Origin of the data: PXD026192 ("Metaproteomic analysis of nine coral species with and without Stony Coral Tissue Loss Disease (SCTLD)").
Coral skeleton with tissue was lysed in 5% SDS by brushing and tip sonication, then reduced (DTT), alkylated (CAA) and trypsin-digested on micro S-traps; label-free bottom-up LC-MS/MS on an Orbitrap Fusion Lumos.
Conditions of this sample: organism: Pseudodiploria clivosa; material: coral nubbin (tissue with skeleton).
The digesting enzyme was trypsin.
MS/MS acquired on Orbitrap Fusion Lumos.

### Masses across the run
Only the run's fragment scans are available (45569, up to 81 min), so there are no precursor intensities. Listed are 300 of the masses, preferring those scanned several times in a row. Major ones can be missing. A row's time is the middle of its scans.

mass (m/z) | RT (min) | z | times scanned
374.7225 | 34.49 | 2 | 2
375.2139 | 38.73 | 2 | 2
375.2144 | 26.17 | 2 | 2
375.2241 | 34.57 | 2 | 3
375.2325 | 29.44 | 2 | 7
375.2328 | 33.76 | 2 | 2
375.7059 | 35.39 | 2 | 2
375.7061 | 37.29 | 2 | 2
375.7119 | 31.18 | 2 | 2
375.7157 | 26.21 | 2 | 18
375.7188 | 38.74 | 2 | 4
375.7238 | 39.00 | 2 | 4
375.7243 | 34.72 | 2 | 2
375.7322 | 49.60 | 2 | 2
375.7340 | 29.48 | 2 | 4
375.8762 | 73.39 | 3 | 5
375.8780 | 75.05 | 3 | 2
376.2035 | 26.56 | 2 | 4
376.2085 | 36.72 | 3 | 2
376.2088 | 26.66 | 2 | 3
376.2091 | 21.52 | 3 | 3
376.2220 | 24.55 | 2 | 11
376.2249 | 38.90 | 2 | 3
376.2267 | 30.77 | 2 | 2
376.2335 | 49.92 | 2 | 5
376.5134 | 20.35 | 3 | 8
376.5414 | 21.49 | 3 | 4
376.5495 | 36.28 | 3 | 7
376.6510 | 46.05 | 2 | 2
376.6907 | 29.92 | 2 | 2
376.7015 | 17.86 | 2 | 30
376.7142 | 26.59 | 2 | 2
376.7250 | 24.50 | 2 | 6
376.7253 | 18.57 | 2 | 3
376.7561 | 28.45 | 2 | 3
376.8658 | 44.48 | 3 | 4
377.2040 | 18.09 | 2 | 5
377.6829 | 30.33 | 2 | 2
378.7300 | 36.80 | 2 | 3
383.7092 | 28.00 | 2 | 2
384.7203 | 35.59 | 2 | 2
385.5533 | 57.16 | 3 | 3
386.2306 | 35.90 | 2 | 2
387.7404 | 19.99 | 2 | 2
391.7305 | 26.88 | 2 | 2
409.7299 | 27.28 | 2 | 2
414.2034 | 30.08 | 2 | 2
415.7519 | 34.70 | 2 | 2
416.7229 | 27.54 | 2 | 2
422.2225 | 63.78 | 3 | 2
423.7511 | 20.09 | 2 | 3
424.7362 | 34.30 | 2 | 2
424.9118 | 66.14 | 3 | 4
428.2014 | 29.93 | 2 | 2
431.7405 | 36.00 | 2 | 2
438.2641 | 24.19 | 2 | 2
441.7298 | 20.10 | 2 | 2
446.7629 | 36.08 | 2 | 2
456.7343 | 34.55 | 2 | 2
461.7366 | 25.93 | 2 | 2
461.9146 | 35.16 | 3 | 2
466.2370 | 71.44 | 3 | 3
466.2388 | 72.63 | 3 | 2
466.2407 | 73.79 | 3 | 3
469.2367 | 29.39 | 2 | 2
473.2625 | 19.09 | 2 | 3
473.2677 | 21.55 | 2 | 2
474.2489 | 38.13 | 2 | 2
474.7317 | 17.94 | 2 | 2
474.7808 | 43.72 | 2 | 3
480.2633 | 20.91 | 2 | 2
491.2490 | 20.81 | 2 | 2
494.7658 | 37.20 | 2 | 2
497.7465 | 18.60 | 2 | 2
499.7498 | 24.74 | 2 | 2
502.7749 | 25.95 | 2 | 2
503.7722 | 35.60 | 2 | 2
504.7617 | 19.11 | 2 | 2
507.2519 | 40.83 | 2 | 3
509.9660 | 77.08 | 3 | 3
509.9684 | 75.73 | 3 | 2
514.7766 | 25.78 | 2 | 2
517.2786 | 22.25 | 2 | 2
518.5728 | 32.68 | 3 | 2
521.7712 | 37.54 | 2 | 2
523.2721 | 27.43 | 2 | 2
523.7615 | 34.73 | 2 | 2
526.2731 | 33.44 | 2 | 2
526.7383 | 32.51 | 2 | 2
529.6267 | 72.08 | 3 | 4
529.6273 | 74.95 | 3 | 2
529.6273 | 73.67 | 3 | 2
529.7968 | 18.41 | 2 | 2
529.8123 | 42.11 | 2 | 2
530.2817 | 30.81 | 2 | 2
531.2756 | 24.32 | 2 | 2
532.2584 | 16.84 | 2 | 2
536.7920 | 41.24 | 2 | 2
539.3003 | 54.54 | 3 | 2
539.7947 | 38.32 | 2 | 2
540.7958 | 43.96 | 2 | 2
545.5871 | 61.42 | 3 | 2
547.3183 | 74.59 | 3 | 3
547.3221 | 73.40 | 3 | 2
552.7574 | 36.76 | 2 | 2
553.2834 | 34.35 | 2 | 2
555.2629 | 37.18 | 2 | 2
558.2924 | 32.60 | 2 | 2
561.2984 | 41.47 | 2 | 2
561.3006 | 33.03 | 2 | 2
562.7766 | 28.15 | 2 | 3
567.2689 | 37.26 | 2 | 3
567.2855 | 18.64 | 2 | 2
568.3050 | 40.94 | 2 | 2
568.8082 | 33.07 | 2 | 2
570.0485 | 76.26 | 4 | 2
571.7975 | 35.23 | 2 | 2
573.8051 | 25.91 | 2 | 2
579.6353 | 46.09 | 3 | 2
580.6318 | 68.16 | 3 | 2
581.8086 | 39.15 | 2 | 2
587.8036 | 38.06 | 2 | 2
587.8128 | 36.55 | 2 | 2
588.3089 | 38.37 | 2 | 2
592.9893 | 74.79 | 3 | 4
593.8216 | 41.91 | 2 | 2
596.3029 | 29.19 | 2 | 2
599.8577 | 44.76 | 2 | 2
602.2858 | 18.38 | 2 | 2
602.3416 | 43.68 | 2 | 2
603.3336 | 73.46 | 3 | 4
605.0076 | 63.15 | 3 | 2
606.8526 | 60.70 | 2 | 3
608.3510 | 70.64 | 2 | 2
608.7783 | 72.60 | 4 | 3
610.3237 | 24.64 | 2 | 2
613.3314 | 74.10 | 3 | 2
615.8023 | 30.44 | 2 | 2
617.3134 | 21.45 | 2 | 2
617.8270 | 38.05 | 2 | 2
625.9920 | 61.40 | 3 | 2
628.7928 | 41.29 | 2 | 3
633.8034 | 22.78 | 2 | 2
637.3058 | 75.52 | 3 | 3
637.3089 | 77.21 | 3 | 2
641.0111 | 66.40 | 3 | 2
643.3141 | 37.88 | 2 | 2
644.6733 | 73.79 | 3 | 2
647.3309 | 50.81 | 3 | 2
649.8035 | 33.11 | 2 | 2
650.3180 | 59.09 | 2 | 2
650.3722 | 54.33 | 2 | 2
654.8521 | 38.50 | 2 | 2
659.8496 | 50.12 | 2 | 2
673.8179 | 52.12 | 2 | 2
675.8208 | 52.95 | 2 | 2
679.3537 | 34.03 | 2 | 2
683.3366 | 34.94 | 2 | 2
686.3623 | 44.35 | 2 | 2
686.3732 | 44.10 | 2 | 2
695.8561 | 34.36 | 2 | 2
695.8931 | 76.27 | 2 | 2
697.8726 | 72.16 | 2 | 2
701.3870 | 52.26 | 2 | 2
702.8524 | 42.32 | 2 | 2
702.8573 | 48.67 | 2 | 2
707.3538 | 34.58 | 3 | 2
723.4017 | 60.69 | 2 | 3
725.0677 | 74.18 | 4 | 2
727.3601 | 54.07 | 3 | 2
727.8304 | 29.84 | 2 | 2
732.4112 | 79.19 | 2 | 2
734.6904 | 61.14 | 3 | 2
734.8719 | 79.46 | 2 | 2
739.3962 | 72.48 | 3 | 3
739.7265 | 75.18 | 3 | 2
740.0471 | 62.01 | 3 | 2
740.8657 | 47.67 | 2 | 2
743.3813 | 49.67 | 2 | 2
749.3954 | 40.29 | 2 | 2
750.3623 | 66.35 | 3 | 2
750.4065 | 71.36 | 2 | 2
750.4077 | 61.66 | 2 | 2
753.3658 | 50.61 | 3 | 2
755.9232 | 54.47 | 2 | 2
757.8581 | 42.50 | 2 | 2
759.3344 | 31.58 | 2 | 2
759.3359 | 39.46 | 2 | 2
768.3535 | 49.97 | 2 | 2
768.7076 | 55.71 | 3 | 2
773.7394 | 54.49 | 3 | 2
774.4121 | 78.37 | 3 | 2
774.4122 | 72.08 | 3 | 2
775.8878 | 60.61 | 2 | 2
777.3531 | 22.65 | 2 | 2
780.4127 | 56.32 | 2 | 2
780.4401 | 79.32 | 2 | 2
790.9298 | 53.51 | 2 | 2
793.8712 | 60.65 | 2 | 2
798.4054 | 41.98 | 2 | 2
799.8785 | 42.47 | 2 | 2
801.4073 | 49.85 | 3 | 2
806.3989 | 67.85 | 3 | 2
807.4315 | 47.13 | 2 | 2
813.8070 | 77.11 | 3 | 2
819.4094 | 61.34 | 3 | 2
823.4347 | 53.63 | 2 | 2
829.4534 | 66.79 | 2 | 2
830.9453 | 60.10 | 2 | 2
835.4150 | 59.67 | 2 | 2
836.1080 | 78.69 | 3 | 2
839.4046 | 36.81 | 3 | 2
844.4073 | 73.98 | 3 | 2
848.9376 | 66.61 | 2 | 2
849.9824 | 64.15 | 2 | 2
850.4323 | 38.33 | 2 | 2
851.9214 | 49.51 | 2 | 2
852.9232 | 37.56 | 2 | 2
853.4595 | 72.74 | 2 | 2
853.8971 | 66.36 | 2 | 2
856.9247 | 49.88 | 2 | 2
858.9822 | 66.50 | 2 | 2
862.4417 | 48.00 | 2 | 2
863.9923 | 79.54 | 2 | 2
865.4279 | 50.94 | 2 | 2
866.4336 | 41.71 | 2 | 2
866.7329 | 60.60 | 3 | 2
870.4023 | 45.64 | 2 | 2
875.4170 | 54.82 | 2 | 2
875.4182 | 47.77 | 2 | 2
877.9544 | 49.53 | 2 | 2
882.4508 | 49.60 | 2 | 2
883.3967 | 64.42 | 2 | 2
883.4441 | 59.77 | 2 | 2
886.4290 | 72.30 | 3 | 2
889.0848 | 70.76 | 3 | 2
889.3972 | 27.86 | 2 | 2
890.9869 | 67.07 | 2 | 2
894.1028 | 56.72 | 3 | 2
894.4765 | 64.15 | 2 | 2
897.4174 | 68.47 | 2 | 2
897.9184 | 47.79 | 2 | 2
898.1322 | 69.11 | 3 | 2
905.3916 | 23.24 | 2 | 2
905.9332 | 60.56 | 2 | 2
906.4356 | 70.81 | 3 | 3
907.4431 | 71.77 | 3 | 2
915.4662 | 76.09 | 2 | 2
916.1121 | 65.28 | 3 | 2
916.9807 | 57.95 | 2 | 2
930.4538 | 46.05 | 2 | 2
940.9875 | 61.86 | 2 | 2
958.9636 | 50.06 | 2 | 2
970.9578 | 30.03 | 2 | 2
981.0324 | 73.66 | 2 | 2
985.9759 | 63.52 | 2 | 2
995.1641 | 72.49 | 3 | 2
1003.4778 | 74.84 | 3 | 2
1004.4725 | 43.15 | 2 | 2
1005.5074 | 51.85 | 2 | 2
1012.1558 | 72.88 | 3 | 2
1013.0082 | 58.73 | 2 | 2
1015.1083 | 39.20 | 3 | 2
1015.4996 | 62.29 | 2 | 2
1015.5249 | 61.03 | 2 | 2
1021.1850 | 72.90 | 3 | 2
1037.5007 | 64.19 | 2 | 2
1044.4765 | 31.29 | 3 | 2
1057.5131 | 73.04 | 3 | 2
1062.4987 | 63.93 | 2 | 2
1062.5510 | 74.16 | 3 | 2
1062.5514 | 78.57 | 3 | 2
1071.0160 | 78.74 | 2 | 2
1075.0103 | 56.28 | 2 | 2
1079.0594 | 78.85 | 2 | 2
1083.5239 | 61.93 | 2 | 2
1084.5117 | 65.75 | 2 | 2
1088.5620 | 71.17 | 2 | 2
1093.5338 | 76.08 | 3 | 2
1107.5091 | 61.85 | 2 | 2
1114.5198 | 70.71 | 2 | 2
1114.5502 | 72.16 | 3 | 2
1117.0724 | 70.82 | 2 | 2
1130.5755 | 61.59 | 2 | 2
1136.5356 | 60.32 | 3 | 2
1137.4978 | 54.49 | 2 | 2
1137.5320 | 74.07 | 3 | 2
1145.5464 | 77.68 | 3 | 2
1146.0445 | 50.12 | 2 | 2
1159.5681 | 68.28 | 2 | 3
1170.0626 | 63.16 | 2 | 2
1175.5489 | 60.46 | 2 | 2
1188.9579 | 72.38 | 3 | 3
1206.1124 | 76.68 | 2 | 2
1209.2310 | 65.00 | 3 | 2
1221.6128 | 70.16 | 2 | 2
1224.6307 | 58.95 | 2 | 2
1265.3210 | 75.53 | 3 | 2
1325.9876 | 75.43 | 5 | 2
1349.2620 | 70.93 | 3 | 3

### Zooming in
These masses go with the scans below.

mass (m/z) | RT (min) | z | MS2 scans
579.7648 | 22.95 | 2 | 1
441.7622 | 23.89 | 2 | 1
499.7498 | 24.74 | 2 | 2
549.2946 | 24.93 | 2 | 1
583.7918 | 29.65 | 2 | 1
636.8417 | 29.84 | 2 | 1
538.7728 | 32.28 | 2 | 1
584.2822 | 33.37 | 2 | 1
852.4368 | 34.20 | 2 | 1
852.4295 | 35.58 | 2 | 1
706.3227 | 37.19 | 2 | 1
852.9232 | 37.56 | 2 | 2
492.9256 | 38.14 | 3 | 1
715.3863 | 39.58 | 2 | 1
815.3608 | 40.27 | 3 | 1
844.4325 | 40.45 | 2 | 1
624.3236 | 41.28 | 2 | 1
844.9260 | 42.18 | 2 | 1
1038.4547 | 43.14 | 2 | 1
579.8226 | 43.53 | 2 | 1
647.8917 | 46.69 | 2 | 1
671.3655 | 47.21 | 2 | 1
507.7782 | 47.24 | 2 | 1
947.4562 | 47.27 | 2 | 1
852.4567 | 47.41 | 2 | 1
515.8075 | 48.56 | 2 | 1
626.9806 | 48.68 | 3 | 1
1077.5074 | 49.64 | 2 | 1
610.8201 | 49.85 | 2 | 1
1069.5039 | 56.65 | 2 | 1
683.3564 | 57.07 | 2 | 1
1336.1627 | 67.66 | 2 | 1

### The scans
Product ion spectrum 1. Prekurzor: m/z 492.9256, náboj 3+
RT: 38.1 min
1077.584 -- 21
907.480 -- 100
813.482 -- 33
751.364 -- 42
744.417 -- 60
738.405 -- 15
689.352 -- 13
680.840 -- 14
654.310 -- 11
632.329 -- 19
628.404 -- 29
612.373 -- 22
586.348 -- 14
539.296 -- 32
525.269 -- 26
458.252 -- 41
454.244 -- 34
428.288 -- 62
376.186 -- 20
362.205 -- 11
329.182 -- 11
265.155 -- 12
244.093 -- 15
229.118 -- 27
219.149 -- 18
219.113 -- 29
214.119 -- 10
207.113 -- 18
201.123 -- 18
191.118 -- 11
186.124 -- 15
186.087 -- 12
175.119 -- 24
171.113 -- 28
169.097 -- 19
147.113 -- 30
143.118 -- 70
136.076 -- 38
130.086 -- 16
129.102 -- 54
Candidate sequences:
  VNGEGIYGTKPWR (confidence 99%)
Fragment annotation:
907.480  y7
744.417  y6
458.252  y3
136.076  immonium Y
454.244  y7^2+
539.296  y9^2+
175.119  y1
1077.584  y9
632.329  y11^2+
244.093  internal-GEG
186.124  a2
586.348  y4
680.840  y12-NH3^2+
689.352  y12^2+
214.119  b2

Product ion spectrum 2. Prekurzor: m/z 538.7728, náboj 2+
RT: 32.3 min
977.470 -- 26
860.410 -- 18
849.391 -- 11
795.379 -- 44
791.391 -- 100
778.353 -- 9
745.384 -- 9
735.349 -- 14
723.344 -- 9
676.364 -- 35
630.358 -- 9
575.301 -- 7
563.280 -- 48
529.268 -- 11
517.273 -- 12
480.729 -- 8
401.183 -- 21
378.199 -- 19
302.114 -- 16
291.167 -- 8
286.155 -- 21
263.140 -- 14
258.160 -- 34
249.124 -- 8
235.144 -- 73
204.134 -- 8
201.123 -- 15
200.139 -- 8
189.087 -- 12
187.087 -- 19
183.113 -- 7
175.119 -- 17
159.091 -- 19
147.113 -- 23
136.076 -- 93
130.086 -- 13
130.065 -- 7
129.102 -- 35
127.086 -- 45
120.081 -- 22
Candidate sequences:
  VWDIGQSSGK (confidence 99%)
Fragment annotation:
791.391  y8
563.280  y6
129.102  y1-H2O
676.364  y7
258.160  a2
977.470  y9
147.113  y1
401.183  b3
286.155  b2
378.199  y4
159.091  immonium W
302.114  internal-WD
130.086  y1-NH3
480.729  y9-NH3^2+
204.134  y2
291.167  y3

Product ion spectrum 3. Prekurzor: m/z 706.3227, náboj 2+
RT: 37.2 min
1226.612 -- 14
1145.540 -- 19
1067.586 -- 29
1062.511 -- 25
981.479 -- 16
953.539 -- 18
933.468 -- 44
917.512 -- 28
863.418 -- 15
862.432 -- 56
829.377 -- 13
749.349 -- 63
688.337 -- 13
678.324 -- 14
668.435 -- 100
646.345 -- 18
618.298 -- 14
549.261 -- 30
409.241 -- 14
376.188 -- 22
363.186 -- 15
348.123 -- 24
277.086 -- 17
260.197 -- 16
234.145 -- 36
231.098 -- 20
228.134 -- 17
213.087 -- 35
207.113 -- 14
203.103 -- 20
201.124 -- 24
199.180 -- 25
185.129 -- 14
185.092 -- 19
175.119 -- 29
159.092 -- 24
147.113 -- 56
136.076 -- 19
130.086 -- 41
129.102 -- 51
Candidate sequences:
  TTM[+15.9949]EAIAEWESK (confidence 99%)
Fragment annotation:
749.349  y6
862.432  y7
147.113  y1
129.102  y1-H2O
933.468  y8
130.086  y1-NH3
234.145  y2
1062.511  y9
348.123  internal-M[+15.9949]EA
159.092  immonium W
203.103  b2
185.092  b2-H2O
1145.540  y10-CH4SO
363.186  y3

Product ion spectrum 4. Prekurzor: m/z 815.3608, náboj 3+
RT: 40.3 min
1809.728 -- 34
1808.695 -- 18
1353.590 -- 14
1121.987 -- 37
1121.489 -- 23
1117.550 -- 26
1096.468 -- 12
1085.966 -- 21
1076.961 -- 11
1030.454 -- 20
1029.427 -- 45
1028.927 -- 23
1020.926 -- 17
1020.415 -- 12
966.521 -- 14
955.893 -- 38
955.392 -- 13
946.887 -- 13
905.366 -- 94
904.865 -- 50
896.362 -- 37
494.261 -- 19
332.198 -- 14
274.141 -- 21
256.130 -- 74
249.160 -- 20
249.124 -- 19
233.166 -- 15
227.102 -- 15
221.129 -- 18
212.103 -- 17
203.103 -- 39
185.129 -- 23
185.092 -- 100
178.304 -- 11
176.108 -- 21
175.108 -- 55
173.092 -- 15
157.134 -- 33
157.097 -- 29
Candidate sequences: no confident match

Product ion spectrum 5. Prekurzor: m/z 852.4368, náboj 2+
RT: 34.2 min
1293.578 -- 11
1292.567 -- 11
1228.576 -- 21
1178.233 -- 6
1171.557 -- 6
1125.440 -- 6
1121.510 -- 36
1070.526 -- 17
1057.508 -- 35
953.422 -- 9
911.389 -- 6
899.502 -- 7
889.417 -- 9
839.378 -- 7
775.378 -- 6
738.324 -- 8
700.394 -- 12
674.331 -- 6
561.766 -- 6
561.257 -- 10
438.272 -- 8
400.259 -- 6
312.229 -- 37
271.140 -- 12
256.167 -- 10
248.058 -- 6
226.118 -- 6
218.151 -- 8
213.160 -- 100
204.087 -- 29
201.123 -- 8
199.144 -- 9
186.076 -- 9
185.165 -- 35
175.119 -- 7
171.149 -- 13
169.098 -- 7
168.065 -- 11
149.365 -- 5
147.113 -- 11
Candidate sequences:
  VLVVGNPANTNC[+57.0215]M[+15.9949]VAK picked at isotope +1 (confidence 98%)
Fragment annotation:
213.160  b2
312.229  b3
1121.510  y10
185.165  a2
1057.508  y10-CH4SO
1228.576  y12-CH4SO
171.149  internal-VV-CO
271.140  internal-VGN
1293.578  y12 iso1
147.113  y1
1292.567  y12
561.257  y10^2+
256.167  internal-VVG
199.144  internal-VV
889.417  y8-CH4SO
953.422  y8
218.151  y2
738.324  y6
201.123  y2-NH3
839.378  y7
169.098  internal-PA
1171.557  y11-CH4SO
775.378  y7-CH4SO
674.331  y6-CH4SO
400.259  y4-CH4SO

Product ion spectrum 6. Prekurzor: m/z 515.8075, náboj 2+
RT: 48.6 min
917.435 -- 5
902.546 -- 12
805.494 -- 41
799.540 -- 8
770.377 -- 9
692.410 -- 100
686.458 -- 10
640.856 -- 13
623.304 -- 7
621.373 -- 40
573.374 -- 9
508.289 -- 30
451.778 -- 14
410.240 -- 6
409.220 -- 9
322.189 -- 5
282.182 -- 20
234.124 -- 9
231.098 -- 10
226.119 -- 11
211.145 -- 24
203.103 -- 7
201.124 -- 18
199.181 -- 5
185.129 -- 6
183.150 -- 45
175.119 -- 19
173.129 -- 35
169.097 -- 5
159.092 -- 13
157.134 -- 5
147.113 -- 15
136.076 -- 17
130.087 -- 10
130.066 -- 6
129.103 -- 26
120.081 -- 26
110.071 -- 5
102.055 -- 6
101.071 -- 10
Candidate sequences:
  GAPLAIVSFR (confidence 99%)
Fragment annotation:
692.410  y6
183.150  internal-PL-CO
805.494  y7
621.373  y5
508.289  y4
120.081  immonium F
211.145  internal-PL
282.182  internal-APL
175.119  y1
451.778  y8^2+
902.546  y8
226.119  b3
101.071  a2
409.220  y3
410.240  b5
185.129  internal-LA
157.134  internal-LA-CO
322.189  y2
169.097  internal-AP

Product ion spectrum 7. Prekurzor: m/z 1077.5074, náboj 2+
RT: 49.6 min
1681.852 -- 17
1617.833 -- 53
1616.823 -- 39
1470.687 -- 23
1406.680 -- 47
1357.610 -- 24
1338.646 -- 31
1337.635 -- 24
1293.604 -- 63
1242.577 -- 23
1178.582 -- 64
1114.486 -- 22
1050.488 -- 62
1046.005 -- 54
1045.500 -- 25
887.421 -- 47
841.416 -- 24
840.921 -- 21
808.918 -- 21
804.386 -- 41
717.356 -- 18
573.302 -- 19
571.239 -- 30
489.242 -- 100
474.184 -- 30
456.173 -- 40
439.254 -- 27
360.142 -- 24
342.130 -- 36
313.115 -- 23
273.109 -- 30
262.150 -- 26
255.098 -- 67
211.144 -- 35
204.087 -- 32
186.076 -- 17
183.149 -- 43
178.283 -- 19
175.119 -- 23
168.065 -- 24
Candidate sequences:
  [+42.0106]-TESNPLLDKYM[+15.9949]SLDQGER (confidence 99%)
Fragment annotation:
489.242  y4
255.098  b2-H2O
1178.582  y10-CH4SO
1293.604  y11-CH4SO
1050.488  y9-CH4SO
1617.833  y14-CH4SO iso1
887.421  y8-CH4SO
804.386  y7
456.173  b4-H2O
1616.823  y14-CH4SO
342.130  b3-H2O
273.109  b2
571.239  b5
474.184  b4
439.254  internal-PLLD
841.416  y14^2+ iso1
1357.610  y11
360.142  b3
1242.577  y10
175.119  y1
1470.687  y12
1114.486  y9
808.918  y14-CH4SO^2+
840.921  y14^2+
717.356  y6

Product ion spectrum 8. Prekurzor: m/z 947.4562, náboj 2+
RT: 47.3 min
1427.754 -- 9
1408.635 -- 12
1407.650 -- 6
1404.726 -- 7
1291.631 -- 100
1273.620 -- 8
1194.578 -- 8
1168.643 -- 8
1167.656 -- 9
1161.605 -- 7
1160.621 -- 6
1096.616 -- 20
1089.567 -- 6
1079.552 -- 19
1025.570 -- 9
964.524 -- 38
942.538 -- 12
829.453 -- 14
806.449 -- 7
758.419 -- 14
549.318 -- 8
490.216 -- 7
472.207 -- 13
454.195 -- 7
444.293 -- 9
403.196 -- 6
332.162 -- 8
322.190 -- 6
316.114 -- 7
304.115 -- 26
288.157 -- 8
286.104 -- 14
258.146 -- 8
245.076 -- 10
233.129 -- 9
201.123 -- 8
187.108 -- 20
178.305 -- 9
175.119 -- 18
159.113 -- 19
Candidate sequences:
  DEASPYAAM[+15.9949]LAAQDVAVR (confidence 99%)
Fragment annotation:
1096.616  y11-CH4SO
175.119  y1
829.453  y8
758.419  y7
942.538  y9
245.076  b2
1025.570  y10-CH4SO
1167.656  y12-CH4SO
444.293  y4
316.114  b3
1160.621  y11
1089.567  y10

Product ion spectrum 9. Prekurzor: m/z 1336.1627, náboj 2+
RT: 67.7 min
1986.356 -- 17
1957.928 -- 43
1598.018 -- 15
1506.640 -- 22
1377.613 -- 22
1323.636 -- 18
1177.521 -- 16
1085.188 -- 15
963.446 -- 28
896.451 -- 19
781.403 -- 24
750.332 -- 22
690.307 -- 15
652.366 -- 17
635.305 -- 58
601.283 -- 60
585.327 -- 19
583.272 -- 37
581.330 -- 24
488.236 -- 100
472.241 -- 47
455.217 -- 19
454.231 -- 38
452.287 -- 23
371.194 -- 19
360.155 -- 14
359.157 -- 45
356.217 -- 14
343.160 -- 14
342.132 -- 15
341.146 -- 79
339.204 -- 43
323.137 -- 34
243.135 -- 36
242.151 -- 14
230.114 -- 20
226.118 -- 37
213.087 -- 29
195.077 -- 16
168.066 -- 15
Candidate sequences:
  ETQLEIPQLLEAEDVNVDFPDEK (confidence 99%)
Fragment annotation:
488.236  y4
341.146  b3-H2O
601.283  b5
635.305  y5
472.241  b4
359.157  b3
1957.928  y17
339.204  internal-IPQ
454.231  b4-H2O
583.272  b5-H2O
226.118  internal-PQ
243.135  internal-LE
213.087  b2-H2O
963.446  y8
581.330  internal-PQLLE
452.287  internal-IPQL
1377.613  y12
750.332  y6
230.114  internal-TQ
371.194  internal-QLE
455.217  b4-NH3
652.366  internal-PQLLEA
342.132  b3-NH3
242.151  internal-QL
356.217  internal-LEI
360.155  internal-DFP

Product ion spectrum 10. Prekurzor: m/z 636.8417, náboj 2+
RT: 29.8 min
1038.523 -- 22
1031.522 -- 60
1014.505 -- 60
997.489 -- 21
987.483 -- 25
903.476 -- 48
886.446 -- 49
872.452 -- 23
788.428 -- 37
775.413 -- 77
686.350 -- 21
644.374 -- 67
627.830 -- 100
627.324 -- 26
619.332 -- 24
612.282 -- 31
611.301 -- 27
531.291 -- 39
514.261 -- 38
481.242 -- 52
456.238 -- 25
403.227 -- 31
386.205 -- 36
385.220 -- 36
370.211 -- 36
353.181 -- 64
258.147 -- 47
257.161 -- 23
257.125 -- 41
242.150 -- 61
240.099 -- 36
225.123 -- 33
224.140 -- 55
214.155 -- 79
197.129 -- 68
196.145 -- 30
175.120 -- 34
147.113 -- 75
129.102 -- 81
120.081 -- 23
Candidate sequences:
  QLQQMLQQQK (confidence 99%)
Fragment annotation:
627.830  p-H2O^2+
129.102  y1-H2O
214.155  a2
775.413  y6
147.113  y1
644.374  y5
353.181  b3-NH3
242.150  b2
1031.522  y8
1014.505  y8-NH3
224.140  b2-H2O
481.242  b4-NH3
886.446  y7-NH3
903.476  y7
258.147  y2-NH3
257.125  internal-QQ
531.291  y4
514.261  y4-NH3
385.220  y3-H2O
370.211  b3
386.205  y3-NH3
225.123  b2-NH3
403.227  y3
612.282  b5-NH3
611.301  b5-H2O
257.161  y2-H2O

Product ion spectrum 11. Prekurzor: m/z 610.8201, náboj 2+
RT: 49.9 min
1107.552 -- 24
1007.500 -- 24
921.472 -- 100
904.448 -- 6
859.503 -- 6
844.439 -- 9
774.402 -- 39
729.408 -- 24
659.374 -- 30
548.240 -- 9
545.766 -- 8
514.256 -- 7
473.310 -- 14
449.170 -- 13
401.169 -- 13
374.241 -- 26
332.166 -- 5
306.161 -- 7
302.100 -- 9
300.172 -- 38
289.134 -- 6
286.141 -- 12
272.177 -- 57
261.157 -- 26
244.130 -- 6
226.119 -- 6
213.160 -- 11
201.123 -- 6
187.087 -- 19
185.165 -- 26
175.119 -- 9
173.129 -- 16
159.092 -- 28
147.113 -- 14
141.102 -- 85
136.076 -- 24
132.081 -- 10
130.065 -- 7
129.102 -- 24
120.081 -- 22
Candidate sequences: no confident match

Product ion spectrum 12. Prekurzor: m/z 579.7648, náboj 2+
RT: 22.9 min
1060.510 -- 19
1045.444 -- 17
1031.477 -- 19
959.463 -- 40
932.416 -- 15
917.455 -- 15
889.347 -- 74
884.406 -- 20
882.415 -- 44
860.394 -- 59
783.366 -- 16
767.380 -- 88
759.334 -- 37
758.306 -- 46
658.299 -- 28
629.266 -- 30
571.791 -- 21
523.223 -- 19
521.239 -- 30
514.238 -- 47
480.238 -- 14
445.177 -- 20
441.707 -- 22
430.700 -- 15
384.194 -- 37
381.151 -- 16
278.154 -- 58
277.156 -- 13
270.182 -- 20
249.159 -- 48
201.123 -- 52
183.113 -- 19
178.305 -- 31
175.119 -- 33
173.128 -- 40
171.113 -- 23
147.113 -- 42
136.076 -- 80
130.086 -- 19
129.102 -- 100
Candidate sequences:
  LGVMEDHSN[+0.9840]R (confidence 90%)
Fragment annotation:
889.347  y7
514.238  y4
758.306  y6
175.119  y1
629.266  y5
171.113  b2
270.182  b3
445.177  y7^2+
523.223  y9^2+
1045.444  y9

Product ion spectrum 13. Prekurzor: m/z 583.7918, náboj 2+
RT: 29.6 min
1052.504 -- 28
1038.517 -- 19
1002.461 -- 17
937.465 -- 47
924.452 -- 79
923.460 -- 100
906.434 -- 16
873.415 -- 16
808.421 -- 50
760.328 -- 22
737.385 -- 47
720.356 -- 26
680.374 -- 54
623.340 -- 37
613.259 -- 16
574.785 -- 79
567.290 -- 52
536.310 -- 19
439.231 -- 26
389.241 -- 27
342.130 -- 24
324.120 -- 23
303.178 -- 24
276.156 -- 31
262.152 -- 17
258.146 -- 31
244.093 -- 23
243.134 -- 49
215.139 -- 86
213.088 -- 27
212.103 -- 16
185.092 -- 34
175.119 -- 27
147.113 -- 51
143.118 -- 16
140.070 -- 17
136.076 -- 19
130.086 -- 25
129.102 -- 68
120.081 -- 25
Candidate sequences:
  QTEANSFLEK (confidence 99%)
Fragment annotation:
215.139  internal-LE-CO
574.785  p-H2O^2+
129.102  y1-H2O
147.113  y1
808.421  y7
243.134  internal-LE
737.385  y6
937.465  y8
623.340  y5
276.156  y2
258.146  y2-H2O
389.241  y3
213.088  b2-NH3
720.356  y6-NH3
120.081  immonium F
130.086  y1-NH3
342.130  b3-NH3
760.328  b7-H2O
1038.517  y9
536.310  y4
1002.461  b9-H2O
873.415  b8-H2O
212.103  b2-H2O
613.259  b6-H2O

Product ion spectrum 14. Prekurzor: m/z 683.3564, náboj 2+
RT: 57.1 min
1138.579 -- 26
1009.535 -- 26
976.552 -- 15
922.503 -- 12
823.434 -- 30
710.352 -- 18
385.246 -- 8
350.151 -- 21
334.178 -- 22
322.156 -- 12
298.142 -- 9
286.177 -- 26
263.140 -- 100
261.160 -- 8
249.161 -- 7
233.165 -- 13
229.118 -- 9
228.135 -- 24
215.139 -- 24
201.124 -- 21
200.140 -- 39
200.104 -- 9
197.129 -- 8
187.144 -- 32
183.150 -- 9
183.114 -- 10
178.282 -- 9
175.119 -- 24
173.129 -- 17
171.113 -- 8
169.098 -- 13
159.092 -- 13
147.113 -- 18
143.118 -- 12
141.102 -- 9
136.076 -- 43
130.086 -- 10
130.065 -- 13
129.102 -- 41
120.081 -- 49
Candidate sequences:
  NLESVLTEFGTR (confidence 99%)
Fragment annotation:
120.081  immonium F
200.140  a2
823.434  y7
1138.579  y10
1009.535  y9
228.135  b2
175.119  y1
710.352  y6
922.503  y8

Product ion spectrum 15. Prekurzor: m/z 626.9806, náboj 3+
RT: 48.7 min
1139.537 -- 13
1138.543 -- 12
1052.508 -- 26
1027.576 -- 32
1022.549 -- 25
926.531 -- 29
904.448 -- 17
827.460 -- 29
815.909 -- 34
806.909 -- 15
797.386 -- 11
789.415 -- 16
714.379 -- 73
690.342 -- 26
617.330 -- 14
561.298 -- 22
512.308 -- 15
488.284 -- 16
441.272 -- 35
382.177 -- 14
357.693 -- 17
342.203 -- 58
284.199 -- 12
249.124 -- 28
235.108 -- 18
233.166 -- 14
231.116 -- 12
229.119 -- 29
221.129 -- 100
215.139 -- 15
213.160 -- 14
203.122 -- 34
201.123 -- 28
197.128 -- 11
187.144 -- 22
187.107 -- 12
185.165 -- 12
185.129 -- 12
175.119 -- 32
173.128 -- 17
Candidate sequences:
  TFSYTN[+0.9840]HTVLPEALER (confidence 90%)
Fragment annotation:
221.129  a2
714.379  y6
815.909  y14^2+
1027.576  y9
175.119  y1
827.460  y7
926.531  y8
201.123  internal-TV
249.124  b2
235.108  internal-FS
357.693  y6^2+
173.128  internal-TV-CO
488.284  y4
806.909  y14-H2O^2+
213.160  internal-VL
617.330  y5
185.129  internal-AL
231.116  b2-H2O
185.165  internal-VL-CO

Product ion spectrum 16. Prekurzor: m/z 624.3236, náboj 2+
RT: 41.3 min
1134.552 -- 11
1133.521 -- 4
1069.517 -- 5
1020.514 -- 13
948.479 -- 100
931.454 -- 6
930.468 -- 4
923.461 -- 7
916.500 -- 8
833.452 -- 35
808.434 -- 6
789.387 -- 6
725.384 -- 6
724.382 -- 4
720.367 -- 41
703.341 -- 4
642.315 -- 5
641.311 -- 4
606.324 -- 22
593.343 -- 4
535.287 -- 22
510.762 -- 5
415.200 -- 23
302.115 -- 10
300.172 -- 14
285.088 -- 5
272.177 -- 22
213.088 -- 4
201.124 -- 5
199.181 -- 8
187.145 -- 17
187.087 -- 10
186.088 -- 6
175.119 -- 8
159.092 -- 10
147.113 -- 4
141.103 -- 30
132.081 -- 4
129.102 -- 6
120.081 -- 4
Candidate sequences:
  LWDINTGSSVR (confidence 90%)
Fragment annotation:
948.479  y9
720.367  y7
833.452  y8
415.200  b3
272.177  a2
606.324  y6
300.172  b2
1134.552  y10
159.092  immonium W
302.115  internal-WD
175.119  y1
931.454  y9-NH3
703.341  y7-NH3
930.468  y9-H2O

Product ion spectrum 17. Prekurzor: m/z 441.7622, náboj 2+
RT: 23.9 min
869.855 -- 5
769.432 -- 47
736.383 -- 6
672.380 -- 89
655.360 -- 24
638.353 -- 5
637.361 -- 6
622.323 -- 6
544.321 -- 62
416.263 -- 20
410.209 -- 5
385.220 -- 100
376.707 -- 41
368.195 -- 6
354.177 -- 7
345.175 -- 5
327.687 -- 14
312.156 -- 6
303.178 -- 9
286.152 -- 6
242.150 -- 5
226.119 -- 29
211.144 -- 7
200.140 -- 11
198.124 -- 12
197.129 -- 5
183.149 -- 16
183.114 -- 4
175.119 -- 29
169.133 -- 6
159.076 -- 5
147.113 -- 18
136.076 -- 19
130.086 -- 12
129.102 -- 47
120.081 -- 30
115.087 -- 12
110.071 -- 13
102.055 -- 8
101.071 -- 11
Candidate sequences:
  LPQQLQR (confidence 99%)
Fragment annotation:
385.220  y6^2+
672.380  y5
544.321  y4
769.432  y6
376.707  y6-NH3^2+
175.119  y1
226.119  internal-PQ
655.360  y5-NH3
416.263  y3
183.149  a2
198.124  internal-PQ-CO
101.071  immonium Q
303.178  y2
211.144  b2
354.177  internal-PQQ
286.152  y2-NH3
242.150  internal-QL

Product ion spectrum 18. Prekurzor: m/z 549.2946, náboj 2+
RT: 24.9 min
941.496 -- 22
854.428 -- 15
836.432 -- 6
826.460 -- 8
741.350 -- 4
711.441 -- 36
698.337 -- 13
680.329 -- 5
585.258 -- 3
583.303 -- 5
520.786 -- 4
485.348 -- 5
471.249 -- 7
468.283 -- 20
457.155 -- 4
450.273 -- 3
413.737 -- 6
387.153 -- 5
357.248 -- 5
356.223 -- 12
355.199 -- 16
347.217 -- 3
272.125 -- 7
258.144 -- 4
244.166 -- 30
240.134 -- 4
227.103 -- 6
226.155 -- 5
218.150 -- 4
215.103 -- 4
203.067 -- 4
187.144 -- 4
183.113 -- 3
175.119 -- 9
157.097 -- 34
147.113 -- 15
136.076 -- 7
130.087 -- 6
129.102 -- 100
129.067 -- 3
Candidate sequences:
  GVDDPEKLPK (confidence 99%)
Fragment annotation:
129.102  a2
711.441  y6
157.097  b2
244.166  y2
941.496  y8
468.283  internal-PEKL
355.199  internal-PEK
147.113  y1
854.428  b8
356.223  y6^2+
826.460  y7
471.249  y8^2+
272.125  b3
227.103  internal-PE
413.737  y7^2+
130.087  y1-NH3
226.155  y2-H2O
387.153  b4
357.248  y3
485.348  y4
240.134  internal-EK-H2O
520.786  y9^2+
258.144  internal-EK
457.155  internal-DDPE
215.103  internal-VD
741.350  b7
347.217  y6-H2O^2+

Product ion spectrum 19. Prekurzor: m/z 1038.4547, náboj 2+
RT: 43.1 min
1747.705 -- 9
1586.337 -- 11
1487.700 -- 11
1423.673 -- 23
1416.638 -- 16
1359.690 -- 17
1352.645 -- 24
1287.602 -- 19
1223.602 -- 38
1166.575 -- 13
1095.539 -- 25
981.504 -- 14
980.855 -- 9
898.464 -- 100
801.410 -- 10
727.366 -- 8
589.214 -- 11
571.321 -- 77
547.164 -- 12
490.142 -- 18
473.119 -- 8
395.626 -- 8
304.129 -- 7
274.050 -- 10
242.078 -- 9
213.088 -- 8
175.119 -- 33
Candidate sequences: no reliable match

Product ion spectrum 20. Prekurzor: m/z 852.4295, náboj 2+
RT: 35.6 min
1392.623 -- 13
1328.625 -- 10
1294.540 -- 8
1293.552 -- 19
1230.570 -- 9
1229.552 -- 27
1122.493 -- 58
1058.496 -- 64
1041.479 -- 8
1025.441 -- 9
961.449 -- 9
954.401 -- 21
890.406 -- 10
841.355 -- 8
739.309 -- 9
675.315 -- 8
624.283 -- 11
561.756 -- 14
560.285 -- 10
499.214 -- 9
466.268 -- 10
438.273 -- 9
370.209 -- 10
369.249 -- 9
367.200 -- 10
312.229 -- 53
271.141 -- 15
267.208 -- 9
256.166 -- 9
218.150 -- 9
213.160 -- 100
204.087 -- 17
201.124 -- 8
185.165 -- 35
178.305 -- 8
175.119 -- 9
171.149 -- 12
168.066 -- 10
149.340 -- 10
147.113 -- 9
Candidate sequences:
  VLVVGNPANTN[+0.9840]C[+57.0215]M[+15.9949]VAK (confidence 95%)
  VLVVGNPAN[+0.9840]TNC[+57.0215]M[+15.9949]VAK (confidence 5%)
Fragment annotation, taking the likeliest candidate:
213.160  b2
1058.496  y10-CH4SO
1122.493  y10
312.229  b3
185.165  a2
1229.552  y12-CH4SO
954.401  y8
1293.552  y12
271.141  internal-VGN
561.756  y10^2+
1392.623  y13
624.283  y5
1328.625  y13-CH4SO
890.406  y8-CH4SO
560.285  y5-CH4SO
370.209  internal-VVGN
739.309  y6
499.214  internal-PANTN[+0.9840]
256.166  internal-VVG
1025.441  y9
218.150  y2
369.249  internal-LVVG
147.113  y1
675.315  y6-CH4SO
201.124  y2-NH3

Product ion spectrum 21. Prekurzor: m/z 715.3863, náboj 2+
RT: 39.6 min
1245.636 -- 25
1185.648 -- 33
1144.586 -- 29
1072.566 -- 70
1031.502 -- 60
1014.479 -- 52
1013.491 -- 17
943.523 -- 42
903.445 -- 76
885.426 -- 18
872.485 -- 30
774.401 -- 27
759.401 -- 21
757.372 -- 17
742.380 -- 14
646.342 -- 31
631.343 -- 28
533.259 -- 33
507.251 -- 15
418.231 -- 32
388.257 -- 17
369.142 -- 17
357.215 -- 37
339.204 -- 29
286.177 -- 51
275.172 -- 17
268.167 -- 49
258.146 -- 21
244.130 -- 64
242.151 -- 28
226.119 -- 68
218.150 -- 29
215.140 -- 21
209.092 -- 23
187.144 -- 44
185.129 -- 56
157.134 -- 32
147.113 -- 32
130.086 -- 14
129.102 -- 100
Candidate sequences:
  LATLQEQLDAEAK (confidence 90%)
Fragment annotation:
129.102  y1-H2O
903.445  y8
1031.502  y9
185.129  b2
1014.479  y9-NH3
286.177  b3
268.167  b3-H2O
187.144  internal-TL-CO
533.259  y5
147.113  y1
418.231  y4
157.134  a2
646.342  y6
1144.586  y10
218.150  y2
242.151  internal-LQ
774.401  y7
1245.636  y11
215.140  internal-TL
885.426  y8-H2O
757.372  y7-NH3
1013.491  y9-H2O
507.251  y9-H2O^2+
130.086  y1-NH3

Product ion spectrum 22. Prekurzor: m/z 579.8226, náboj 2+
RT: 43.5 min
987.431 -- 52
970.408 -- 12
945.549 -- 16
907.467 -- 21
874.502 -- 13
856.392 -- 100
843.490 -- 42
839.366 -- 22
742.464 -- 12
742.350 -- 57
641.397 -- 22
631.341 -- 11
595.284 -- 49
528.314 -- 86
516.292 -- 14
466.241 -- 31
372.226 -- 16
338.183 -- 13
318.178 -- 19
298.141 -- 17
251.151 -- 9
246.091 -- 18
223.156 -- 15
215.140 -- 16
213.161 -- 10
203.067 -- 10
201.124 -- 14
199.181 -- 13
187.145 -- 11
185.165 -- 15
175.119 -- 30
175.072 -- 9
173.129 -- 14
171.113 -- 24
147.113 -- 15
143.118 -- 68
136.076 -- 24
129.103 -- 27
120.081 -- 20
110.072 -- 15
Candidate sequences:
  N[+0.9840]SLTTLPLGGGK (confidence 98%)
Fragment annotation:
528.314  y6
843.490  y9
129.103  y1-H2O
641.397  y7
318.178  y4
298.141  b3-H2O
147.113  y1
203.067  b2
175.072  a2

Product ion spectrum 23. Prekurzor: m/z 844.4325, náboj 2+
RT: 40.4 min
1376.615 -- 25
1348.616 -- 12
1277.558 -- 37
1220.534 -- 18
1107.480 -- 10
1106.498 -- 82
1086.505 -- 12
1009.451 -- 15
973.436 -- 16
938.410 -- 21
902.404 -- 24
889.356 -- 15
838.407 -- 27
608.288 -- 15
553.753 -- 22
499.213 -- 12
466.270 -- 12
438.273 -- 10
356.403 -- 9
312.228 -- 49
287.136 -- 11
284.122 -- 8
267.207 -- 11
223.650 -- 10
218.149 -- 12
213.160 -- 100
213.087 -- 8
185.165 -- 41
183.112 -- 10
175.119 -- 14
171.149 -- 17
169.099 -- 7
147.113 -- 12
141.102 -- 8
Relative to scan 20, the neutral mass is about 15.99 Da lighter. Recurring here: scan 20's b2, b3, y1 and y2. Moved by the same mass, divided by the ion's charge: that scan's y5 to 608.288, y8 to 938.410, y9 to 1009.451, y10 to 1106.498, y10^2+ to 553.753.
Candidate sequences:
  VLVVGNPANTN[+0.9840]C[+57.0215]MVAK (confidence 65%)
  VLVVGNPAN[+0.9840]TNC[+57.0215]MVAK (confidence 30%)
Fragment annotation, taking the likeliest candidate:
213.160  b2
1106.498  y10
312.228  b3
185.165  a2
1277.558  y12
1376.615  y13
553.753  y10^2+
938.410  y8
1220.534  y11
1009.451  y9
608.288  y5
147.113  y1
218.149  y2
499.213  internal-PANTN[+0.9840]
287.136  internal-ANT
141.102  internal-PA-CO
169.099  internal-PA

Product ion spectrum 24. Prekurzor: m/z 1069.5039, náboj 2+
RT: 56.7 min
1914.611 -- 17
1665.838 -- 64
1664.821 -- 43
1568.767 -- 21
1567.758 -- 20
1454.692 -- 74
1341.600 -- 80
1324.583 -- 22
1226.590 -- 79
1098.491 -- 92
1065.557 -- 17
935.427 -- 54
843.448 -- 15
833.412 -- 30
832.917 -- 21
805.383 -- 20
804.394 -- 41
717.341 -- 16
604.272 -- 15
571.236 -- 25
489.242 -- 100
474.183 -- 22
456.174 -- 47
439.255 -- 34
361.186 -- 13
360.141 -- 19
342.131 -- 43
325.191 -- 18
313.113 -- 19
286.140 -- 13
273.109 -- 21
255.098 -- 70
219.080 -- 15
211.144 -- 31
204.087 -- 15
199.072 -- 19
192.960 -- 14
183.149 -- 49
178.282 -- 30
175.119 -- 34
Against scan 7, this peptide measures about 16.01 Da lighter. The peaks in common include that scan's b2, b3, b4, b5, y1, y4, y6 and y7. Moved by the same mass, divided by the ion's charge: that scan's y9 to 1098.491, y10 to 1226.590, y11 to 1341.600, y12 to 1454.692, y14^2+ to 832.917.
Candidate sequences:
  [+42.0106]-TESNPLLDKYMSLDQGER (confidence 90%)
Fragment annotation:
489.242  y4
1098.491  y9
1341.600  y11
1226.590  y10
1454.692  y12
255.098  b2-H2O
1665.838  y14 iso1
935.427  y8
183.149  internal-PL-CO
456.174  b4-H2O
1664.821  y14
342.131  b3-H2O
804.394  y7
175.119  y1
439.255  internal-PLLD
211.144  internal-PL
833.412  y14^2+ iso1
571.236  b5
1324.583  y11-NH3
474.183  b4
832.917  y14^2+
1568.767  y13 iso1
273.109  b2
1567.758  y13
360.141  b3
717.341  y6
219.080  internal-MS
604.272  y5
361.186  y3

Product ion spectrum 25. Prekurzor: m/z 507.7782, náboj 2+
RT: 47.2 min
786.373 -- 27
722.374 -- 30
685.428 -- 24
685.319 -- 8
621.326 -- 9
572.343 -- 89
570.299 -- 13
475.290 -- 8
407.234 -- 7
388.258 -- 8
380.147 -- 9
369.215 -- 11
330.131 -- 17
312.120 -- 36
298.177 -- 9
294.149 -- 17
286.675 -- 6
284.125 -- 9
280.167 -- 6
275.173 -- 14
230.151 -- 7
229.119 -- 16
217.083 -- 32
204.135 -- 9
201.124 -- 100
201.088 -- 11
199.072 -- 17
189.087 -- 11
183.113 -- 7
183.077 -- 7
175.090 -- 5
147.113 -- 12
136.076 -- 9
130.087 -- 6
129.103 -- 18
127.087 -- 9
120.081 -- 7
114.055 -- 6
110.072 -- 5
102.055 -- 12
Candidate sequences:
  [+42.0106]-ASELPSLAGK (confidence 99%)
Fragment annotation:
201.124  internal-SL
572.343  y6
312.120  b3-H2O
217.083  internal-SE
722.374  b7-H2O
685.428  y7
129.103  y1-H2O
199.072  internal-SE-H2O
330.131  b3
275.173  y3
102.055  immonium E
147.113  y1
189.087  internal-SE-CO
369.215  internal-PSLA
201.088  b2
204.135  y2
298.177  internal-LPS
475.290  y5
388.258  y4
183.077  b2-H2O
183.113  internal-SL-H2O
114.055  b1
130.087  y1-NH3
286.675  y6^2+
280.167  internal-LPS-H2O

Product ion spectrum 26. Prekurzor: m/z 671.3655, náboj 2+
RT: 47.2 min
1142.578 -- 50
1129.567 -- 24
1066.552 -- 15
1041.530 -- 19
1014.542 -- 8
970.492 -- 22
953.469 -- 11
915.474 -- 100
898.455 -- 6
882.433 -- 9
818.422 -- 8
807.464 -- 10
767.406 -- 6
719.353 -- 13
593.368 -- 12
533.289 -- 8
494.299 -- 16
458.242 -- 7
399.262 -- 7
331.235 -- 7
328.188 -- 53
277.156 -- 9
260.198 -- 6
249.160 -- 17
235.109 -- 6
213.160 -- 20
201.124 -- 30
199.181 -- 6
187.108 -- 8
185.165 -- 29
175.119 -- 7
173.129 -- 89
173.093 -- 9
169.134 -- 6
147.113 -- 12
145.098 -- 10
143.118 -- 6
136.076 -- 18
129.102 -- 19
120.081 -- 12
Candidate sequences:
  IVDVPVGEGMLGR (confidence 99%)
Fragment annotation:
915.474  y9
328.188  b3
185.165  a2
1129.567  y11
213.160  b2
719.353  y7
533.289  y5
818.422  y8
1014.542  y10
175.119  y1
458.242  y9^2+
898.455  y9-NH3

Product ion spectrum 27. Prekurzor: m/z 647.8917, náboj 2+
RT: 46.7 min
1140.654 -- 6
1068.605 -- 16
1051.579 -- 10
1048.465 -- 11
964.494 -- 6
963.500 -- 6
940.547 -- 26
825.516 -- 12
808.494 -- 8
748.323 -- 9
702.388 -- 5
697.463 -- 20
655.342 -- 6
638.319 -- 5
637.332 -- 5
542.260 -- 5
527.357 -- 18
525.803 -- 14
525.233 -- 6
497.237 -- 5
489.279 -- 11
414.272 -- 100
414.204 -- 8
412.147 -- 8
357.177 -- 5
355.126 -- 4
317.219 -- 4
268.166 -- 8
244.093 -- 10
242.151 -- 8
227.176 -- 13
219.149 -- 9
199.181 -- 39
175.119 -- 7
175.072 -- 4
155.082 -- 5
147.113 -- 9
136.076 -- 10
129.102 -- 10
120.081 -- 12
Candidate sequences:
  ILQDQGIIPGIK (confidence 80%)
  LLQDQGIIPGIK (confidence 20%)
Fragment annotation, taking the likeliest candidate:
414.272  y4
199.181  a2
940.547  y9
697.463  y7
527.357  y5
1068.605  y10
525.803  y10-H2O^2+
227.176  b2
825.516  y8
1051.579  y10-NH3
129.102  y1-H2O
244.093  internal-QD
147.113  y1
268.166  internal-IPG
242.151  internal-LQ
808.494  y8-NH3
655.342  b6
155.082  internal-PG
357.177  internal-LQD
637.332  b6-H2O
638.319  b6-NH3
317.219  y3

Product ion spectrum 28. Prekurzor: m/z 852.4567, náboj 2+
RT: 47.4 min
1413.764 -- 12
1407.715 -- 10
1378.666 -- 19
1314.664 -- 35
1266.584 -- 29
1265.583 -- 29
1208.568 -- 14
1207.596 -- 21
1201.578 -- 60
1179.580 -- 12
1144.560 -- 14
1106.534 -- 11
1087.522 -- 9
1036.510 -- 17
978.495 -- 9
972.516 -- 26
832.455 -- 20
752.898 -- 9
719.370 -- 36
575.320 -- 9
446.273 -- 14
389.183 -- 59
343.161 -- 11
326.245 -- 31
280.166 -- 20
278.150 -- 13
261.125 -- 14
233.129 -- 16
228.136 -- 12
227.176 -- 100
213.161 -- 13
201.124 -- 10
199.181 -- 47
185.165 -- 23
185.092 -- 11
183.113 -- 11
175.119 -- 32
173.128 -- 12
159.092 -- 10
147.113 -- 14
Candidate sequences:
  ILVLGGDGM[+15.9949]LGSETVAR (confidence 99%)
Fragment annotation:
227.176  b2
1201.578  y13-CH4SO
199.181  a2
719.370  y7
1314.664  y14-CH4SO
175.119  y1
326.245  b3
1266.584  y13 iso1
1265.583  y13
972.516  y10-CH4SO
185.165  internal-LV-CO
832.455  y8
1378.666  y14
1036.510  y10
261.125  internal-M[+15.9949]L
1144.560  y12-CH4SO
1208.568  y12
446.273  y4
213.161  internal-LV
173.128  internal-TV-CO
228.136  internal-LGG
183.113  internal-TV-H2O
343.161  internal-LGGD
201.124  internal-TV
575.320  y5

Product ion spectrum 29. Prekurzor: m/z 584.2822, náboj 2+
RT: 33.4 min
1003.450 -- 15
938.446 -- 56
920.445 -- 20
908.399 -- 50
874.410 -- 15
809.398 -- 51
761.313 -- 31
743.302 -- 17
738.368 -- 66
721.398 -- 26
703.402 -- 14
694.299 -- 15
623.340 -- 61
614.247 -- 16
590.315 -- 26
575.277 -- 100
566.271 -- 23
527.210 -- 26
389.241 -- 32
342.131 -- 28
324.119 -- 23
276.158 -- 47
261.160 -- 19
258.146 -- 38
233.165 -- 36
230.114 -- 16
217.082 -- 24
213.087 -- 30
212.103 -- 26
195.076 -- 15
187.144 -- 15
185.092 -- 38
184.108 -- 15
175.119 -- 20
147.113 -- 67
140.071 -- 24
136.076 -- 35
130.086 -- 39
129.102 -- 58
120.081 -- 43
Compared with scan 13, the neutral mass is about 0.98 Da heavier. The peaks in common include scan 13's y1, y2, y3 and y5. Shifted by that mass: that scan's y6 to 738.368, y7 to 809.398, y8 to 938.446.
Candidate sequences:
  QTEAN[+0.9840]SFLEK (confidence 99%)
Fragment annotation:
575.277  p-H2O^2+
147.113  y1
738.368  y6
623.340  y5
129.102  y1-H2O
938.446  y8
809.398  y7
276.158  y2
120.081  immonium F
130.086  y1-NH3
258.146  y2-H2O
233.165  internal-FL-CO
389.241  y3
761.313  b7-H2O
213.087  b2-NH3
342.131  b3-NH3
212.103  b2-H2O
527.210  b5-H2O
920.445  y8-H2O
261.160  internal-FL
230.114  b2
614.247  b6-H2O

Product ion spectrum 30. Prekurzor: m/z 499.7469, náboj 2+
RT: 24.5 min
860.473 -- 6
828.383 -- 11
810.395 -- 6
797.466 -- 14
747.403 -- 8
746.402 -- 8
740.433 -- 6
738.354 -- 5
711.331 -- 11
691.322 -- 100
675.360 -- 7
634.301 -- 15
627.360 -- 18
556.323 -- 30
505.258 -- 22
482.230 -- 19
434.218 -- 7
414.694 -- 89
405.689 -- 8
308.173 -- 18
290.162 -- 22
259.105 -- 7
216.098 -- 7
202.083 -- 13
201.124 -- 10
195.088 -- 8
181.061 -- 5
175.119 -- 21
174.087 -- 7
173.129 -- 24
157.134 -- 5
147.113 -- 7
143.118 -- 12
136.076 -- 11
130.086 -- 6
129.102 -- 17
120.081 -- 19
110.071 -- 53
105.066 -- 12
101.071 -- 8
Candidate sequences:
  GLHGEAGAMR (confidence 99%)
Fragment annotation:
691.322  y7
414.694  y8^2+
110.071  immonium H
505.258  y5
290.162  b3-H2O
175.119  y1
308.173  b3
634.301  y6
143.118  a2
828.383  y8
195.088  internal-HG
405.689  y8-H2O^2+
434.218  y4

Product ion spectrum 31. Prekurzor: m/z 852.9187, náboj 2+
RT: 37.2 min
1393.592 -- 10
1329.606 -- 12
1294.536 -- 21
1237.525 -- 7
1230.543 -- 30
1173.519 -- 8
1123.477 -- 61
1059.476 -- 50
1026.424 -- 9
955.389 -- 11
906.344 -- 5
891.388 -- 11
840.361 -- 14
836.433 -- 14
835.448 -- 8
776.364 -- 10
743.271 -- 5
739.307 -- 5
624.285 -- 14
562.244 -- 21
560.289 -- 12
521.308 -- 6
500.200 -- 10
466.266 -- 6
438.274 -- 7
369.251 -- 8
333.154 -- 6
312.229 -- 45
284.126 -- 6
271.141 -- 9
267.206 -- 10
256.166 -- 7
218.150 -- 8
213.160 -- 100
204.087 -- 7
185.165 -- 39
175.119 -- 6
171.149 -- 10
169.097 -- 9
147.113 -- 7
Compared with scan 20, the neutral mass is about 0.98 Da heavier. The peaks in common include that scan's b2, b3, y1, y2, y5 and y6. Shifted by that mass, divided by the ion's charge: that scan's y8 to 955.389, y9 to 1026.424, y10 to 1123.477, y10^2+ to 562.244, y12 to 1294.536.
Candidate sequences:
  VLVVGNPAN[+0.9840]TN[+0.9840]C[+57.0215]M[+15.9949]VAK (confidence 99%)
Fragment annotation:
213.160  b2
1123.477  y10
1059.476  y10-CH4SO
312.229  b3
185.165  a2
1230.543  y12-CH4SO
1294.536  y12
562.244  y10^2+
624.285  y5
840.361  y7
1329.606  y13-CH4SO
560.289  y5-CH4SO
891.388  y8-CH4SO
955.389  y8
776.364  y7-CH4SO
500.200  internal-PAN[+0.9840]TN[+0.9840]
1026.424  y9
271.141  internal-VGN
169.097  internal-PA
1173.519  y11-CH4SO
218.150  y2
369.251  internal-LVVG
256.166  internal-VVG
1237.525  y11
147.113  y1
284.126  internal-PAN[+0.9840]
739.307  y6

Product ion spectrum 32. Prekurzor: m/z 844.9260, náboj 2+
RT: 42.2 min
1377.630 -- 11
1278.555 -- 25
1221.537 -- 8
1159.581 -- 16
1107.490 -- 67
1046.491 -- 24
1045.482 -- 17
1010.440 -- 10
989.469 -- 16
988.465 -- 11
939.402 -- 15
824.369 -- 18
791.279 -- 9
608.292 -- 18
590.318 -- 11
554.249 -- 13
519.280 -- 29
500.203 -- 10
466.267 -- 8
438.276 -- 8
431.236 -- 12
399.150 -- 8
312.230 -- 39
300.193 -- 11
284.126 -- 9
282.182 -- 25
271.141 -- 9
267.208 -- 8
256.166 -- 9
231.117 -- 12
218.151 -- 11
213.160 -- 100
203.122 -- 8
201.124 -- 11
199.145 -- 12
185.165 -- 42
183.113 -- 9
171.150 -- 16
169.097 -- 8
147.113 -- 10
Relative to scan 20, this peptide measures about 15.01 Da lighter. The peaks in common include scan 20's b2, b3, y1 and y2. Shifted by that mass, divided by the ion's charge: scan 20's y8 to 939.402, y9 to 1010.440, y10 to 1107.490, y10^2+ to 554.249, y12 to 1278.555.
Candidate sequences:
  VLVVGNPAN[+0.9840]TN[+0.9840]C[+57.0215]MVAK (confidence 99%)
Fragment annotation:
213.160  b2
1107.490  y10
185.165  a2
312.230  b3
1278.555  y12
824.369  y7
608.292  y5
171.150  internal-VV-CO
939.402  y8
554.249  y10^2+
431.236  y4-NH3
199.145  internal-VV
231.117  internal-MV
1377.630  y13
218.151  y2
300.193  y3-NH3
201.124  y2-NH3
500.203  internal-PAN[+0.9840]TN[+0.9840]
1010.440  y9
147.113  y1
284.126  internal-PAN[+0.9840]
256.166  internal-VVG
271.141  internal-VGN
1221.537  y11
203.122  internal-MV-CO
169.097  internal-PA

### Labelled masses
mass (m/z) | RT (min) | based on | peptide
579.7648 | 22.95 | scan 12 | LGVMEDHSN[+0.9840]R
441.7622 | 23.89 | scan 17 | LPQQLQR
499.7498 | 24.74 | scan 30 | GLHGEAGAMR
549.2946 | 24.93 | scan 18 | GVDDPEKLPK
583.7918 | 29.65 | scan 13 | QTEANSFLEK
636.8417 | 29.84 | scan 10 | QLQQMLQQQK
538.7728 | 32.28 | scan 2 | VWDIGQSSGK
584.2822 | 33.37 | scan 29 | QTEAN[+0.9840]SFLEK
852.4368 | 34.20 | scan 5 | VLVVGNPANTNC[+57.0215]M[+15.9949]VAK picked at isotope +1
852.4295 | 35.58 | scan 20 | VLVVGNPANTN[+0.9840]C[+57.0215]M[+15.9949]VAK (site uncertain)
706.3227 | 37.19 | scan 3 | TTM[+15.9949]EAIAEWESK
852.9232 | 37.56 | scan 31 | VLVVGNPAN[+0.9840]TN[+0.9840]C[+57.0215]M[+15.9949]VAK
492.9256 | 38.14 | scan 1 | VNGEGIYGTKPWR
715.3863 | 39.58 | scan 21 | LATLQEQLDAEAK
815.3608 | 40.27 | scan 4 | unknown
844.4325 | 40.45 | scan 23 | VLVVGNPANTN[+0.9840]C[+57.0215]MVAK (site uncertain)
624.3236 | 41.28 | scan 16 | LWDINTGSSVR
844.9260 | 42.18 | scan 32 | VLVVGNPAN[+0.9840]TN[+0.9840]C[+57.0215]MVAK
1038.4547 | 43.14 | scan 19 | unknown
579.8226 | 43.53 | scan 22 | N[+0.9840]SLTTLPLGGGK
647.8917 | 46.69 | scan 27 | ILQDQGIIPGIK (I or L uncertain)
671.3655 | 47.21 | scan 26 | IVDVPVGEGMLGR
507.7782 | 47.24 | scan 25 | [+42.0106]-ASELPSLAGK
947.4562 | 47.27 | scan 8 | DEASPYAAM[+15.9949]LAAQDVAVR
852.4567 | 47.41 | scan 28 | ILVLGGDGM[+15.9949]LGSETVAR
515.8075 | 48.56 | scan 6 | GAPLAIVSFR
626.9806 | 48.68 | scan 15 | TFSYTN[+0.9840]HTVLPEALER
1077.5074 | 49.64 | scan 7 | [+42.0106]-TESNPLLDKYM[+15.9949]SLDQGER
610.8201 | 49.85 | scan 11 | unknown
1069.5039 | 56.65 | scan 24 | [+42.0106]-TESNPLLDKYMSLDQGER
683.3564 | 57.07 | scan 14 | NLESVLTEFGTR
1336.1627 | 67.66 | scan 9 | ETQLEIPQLLEAEDVNVDFPDEK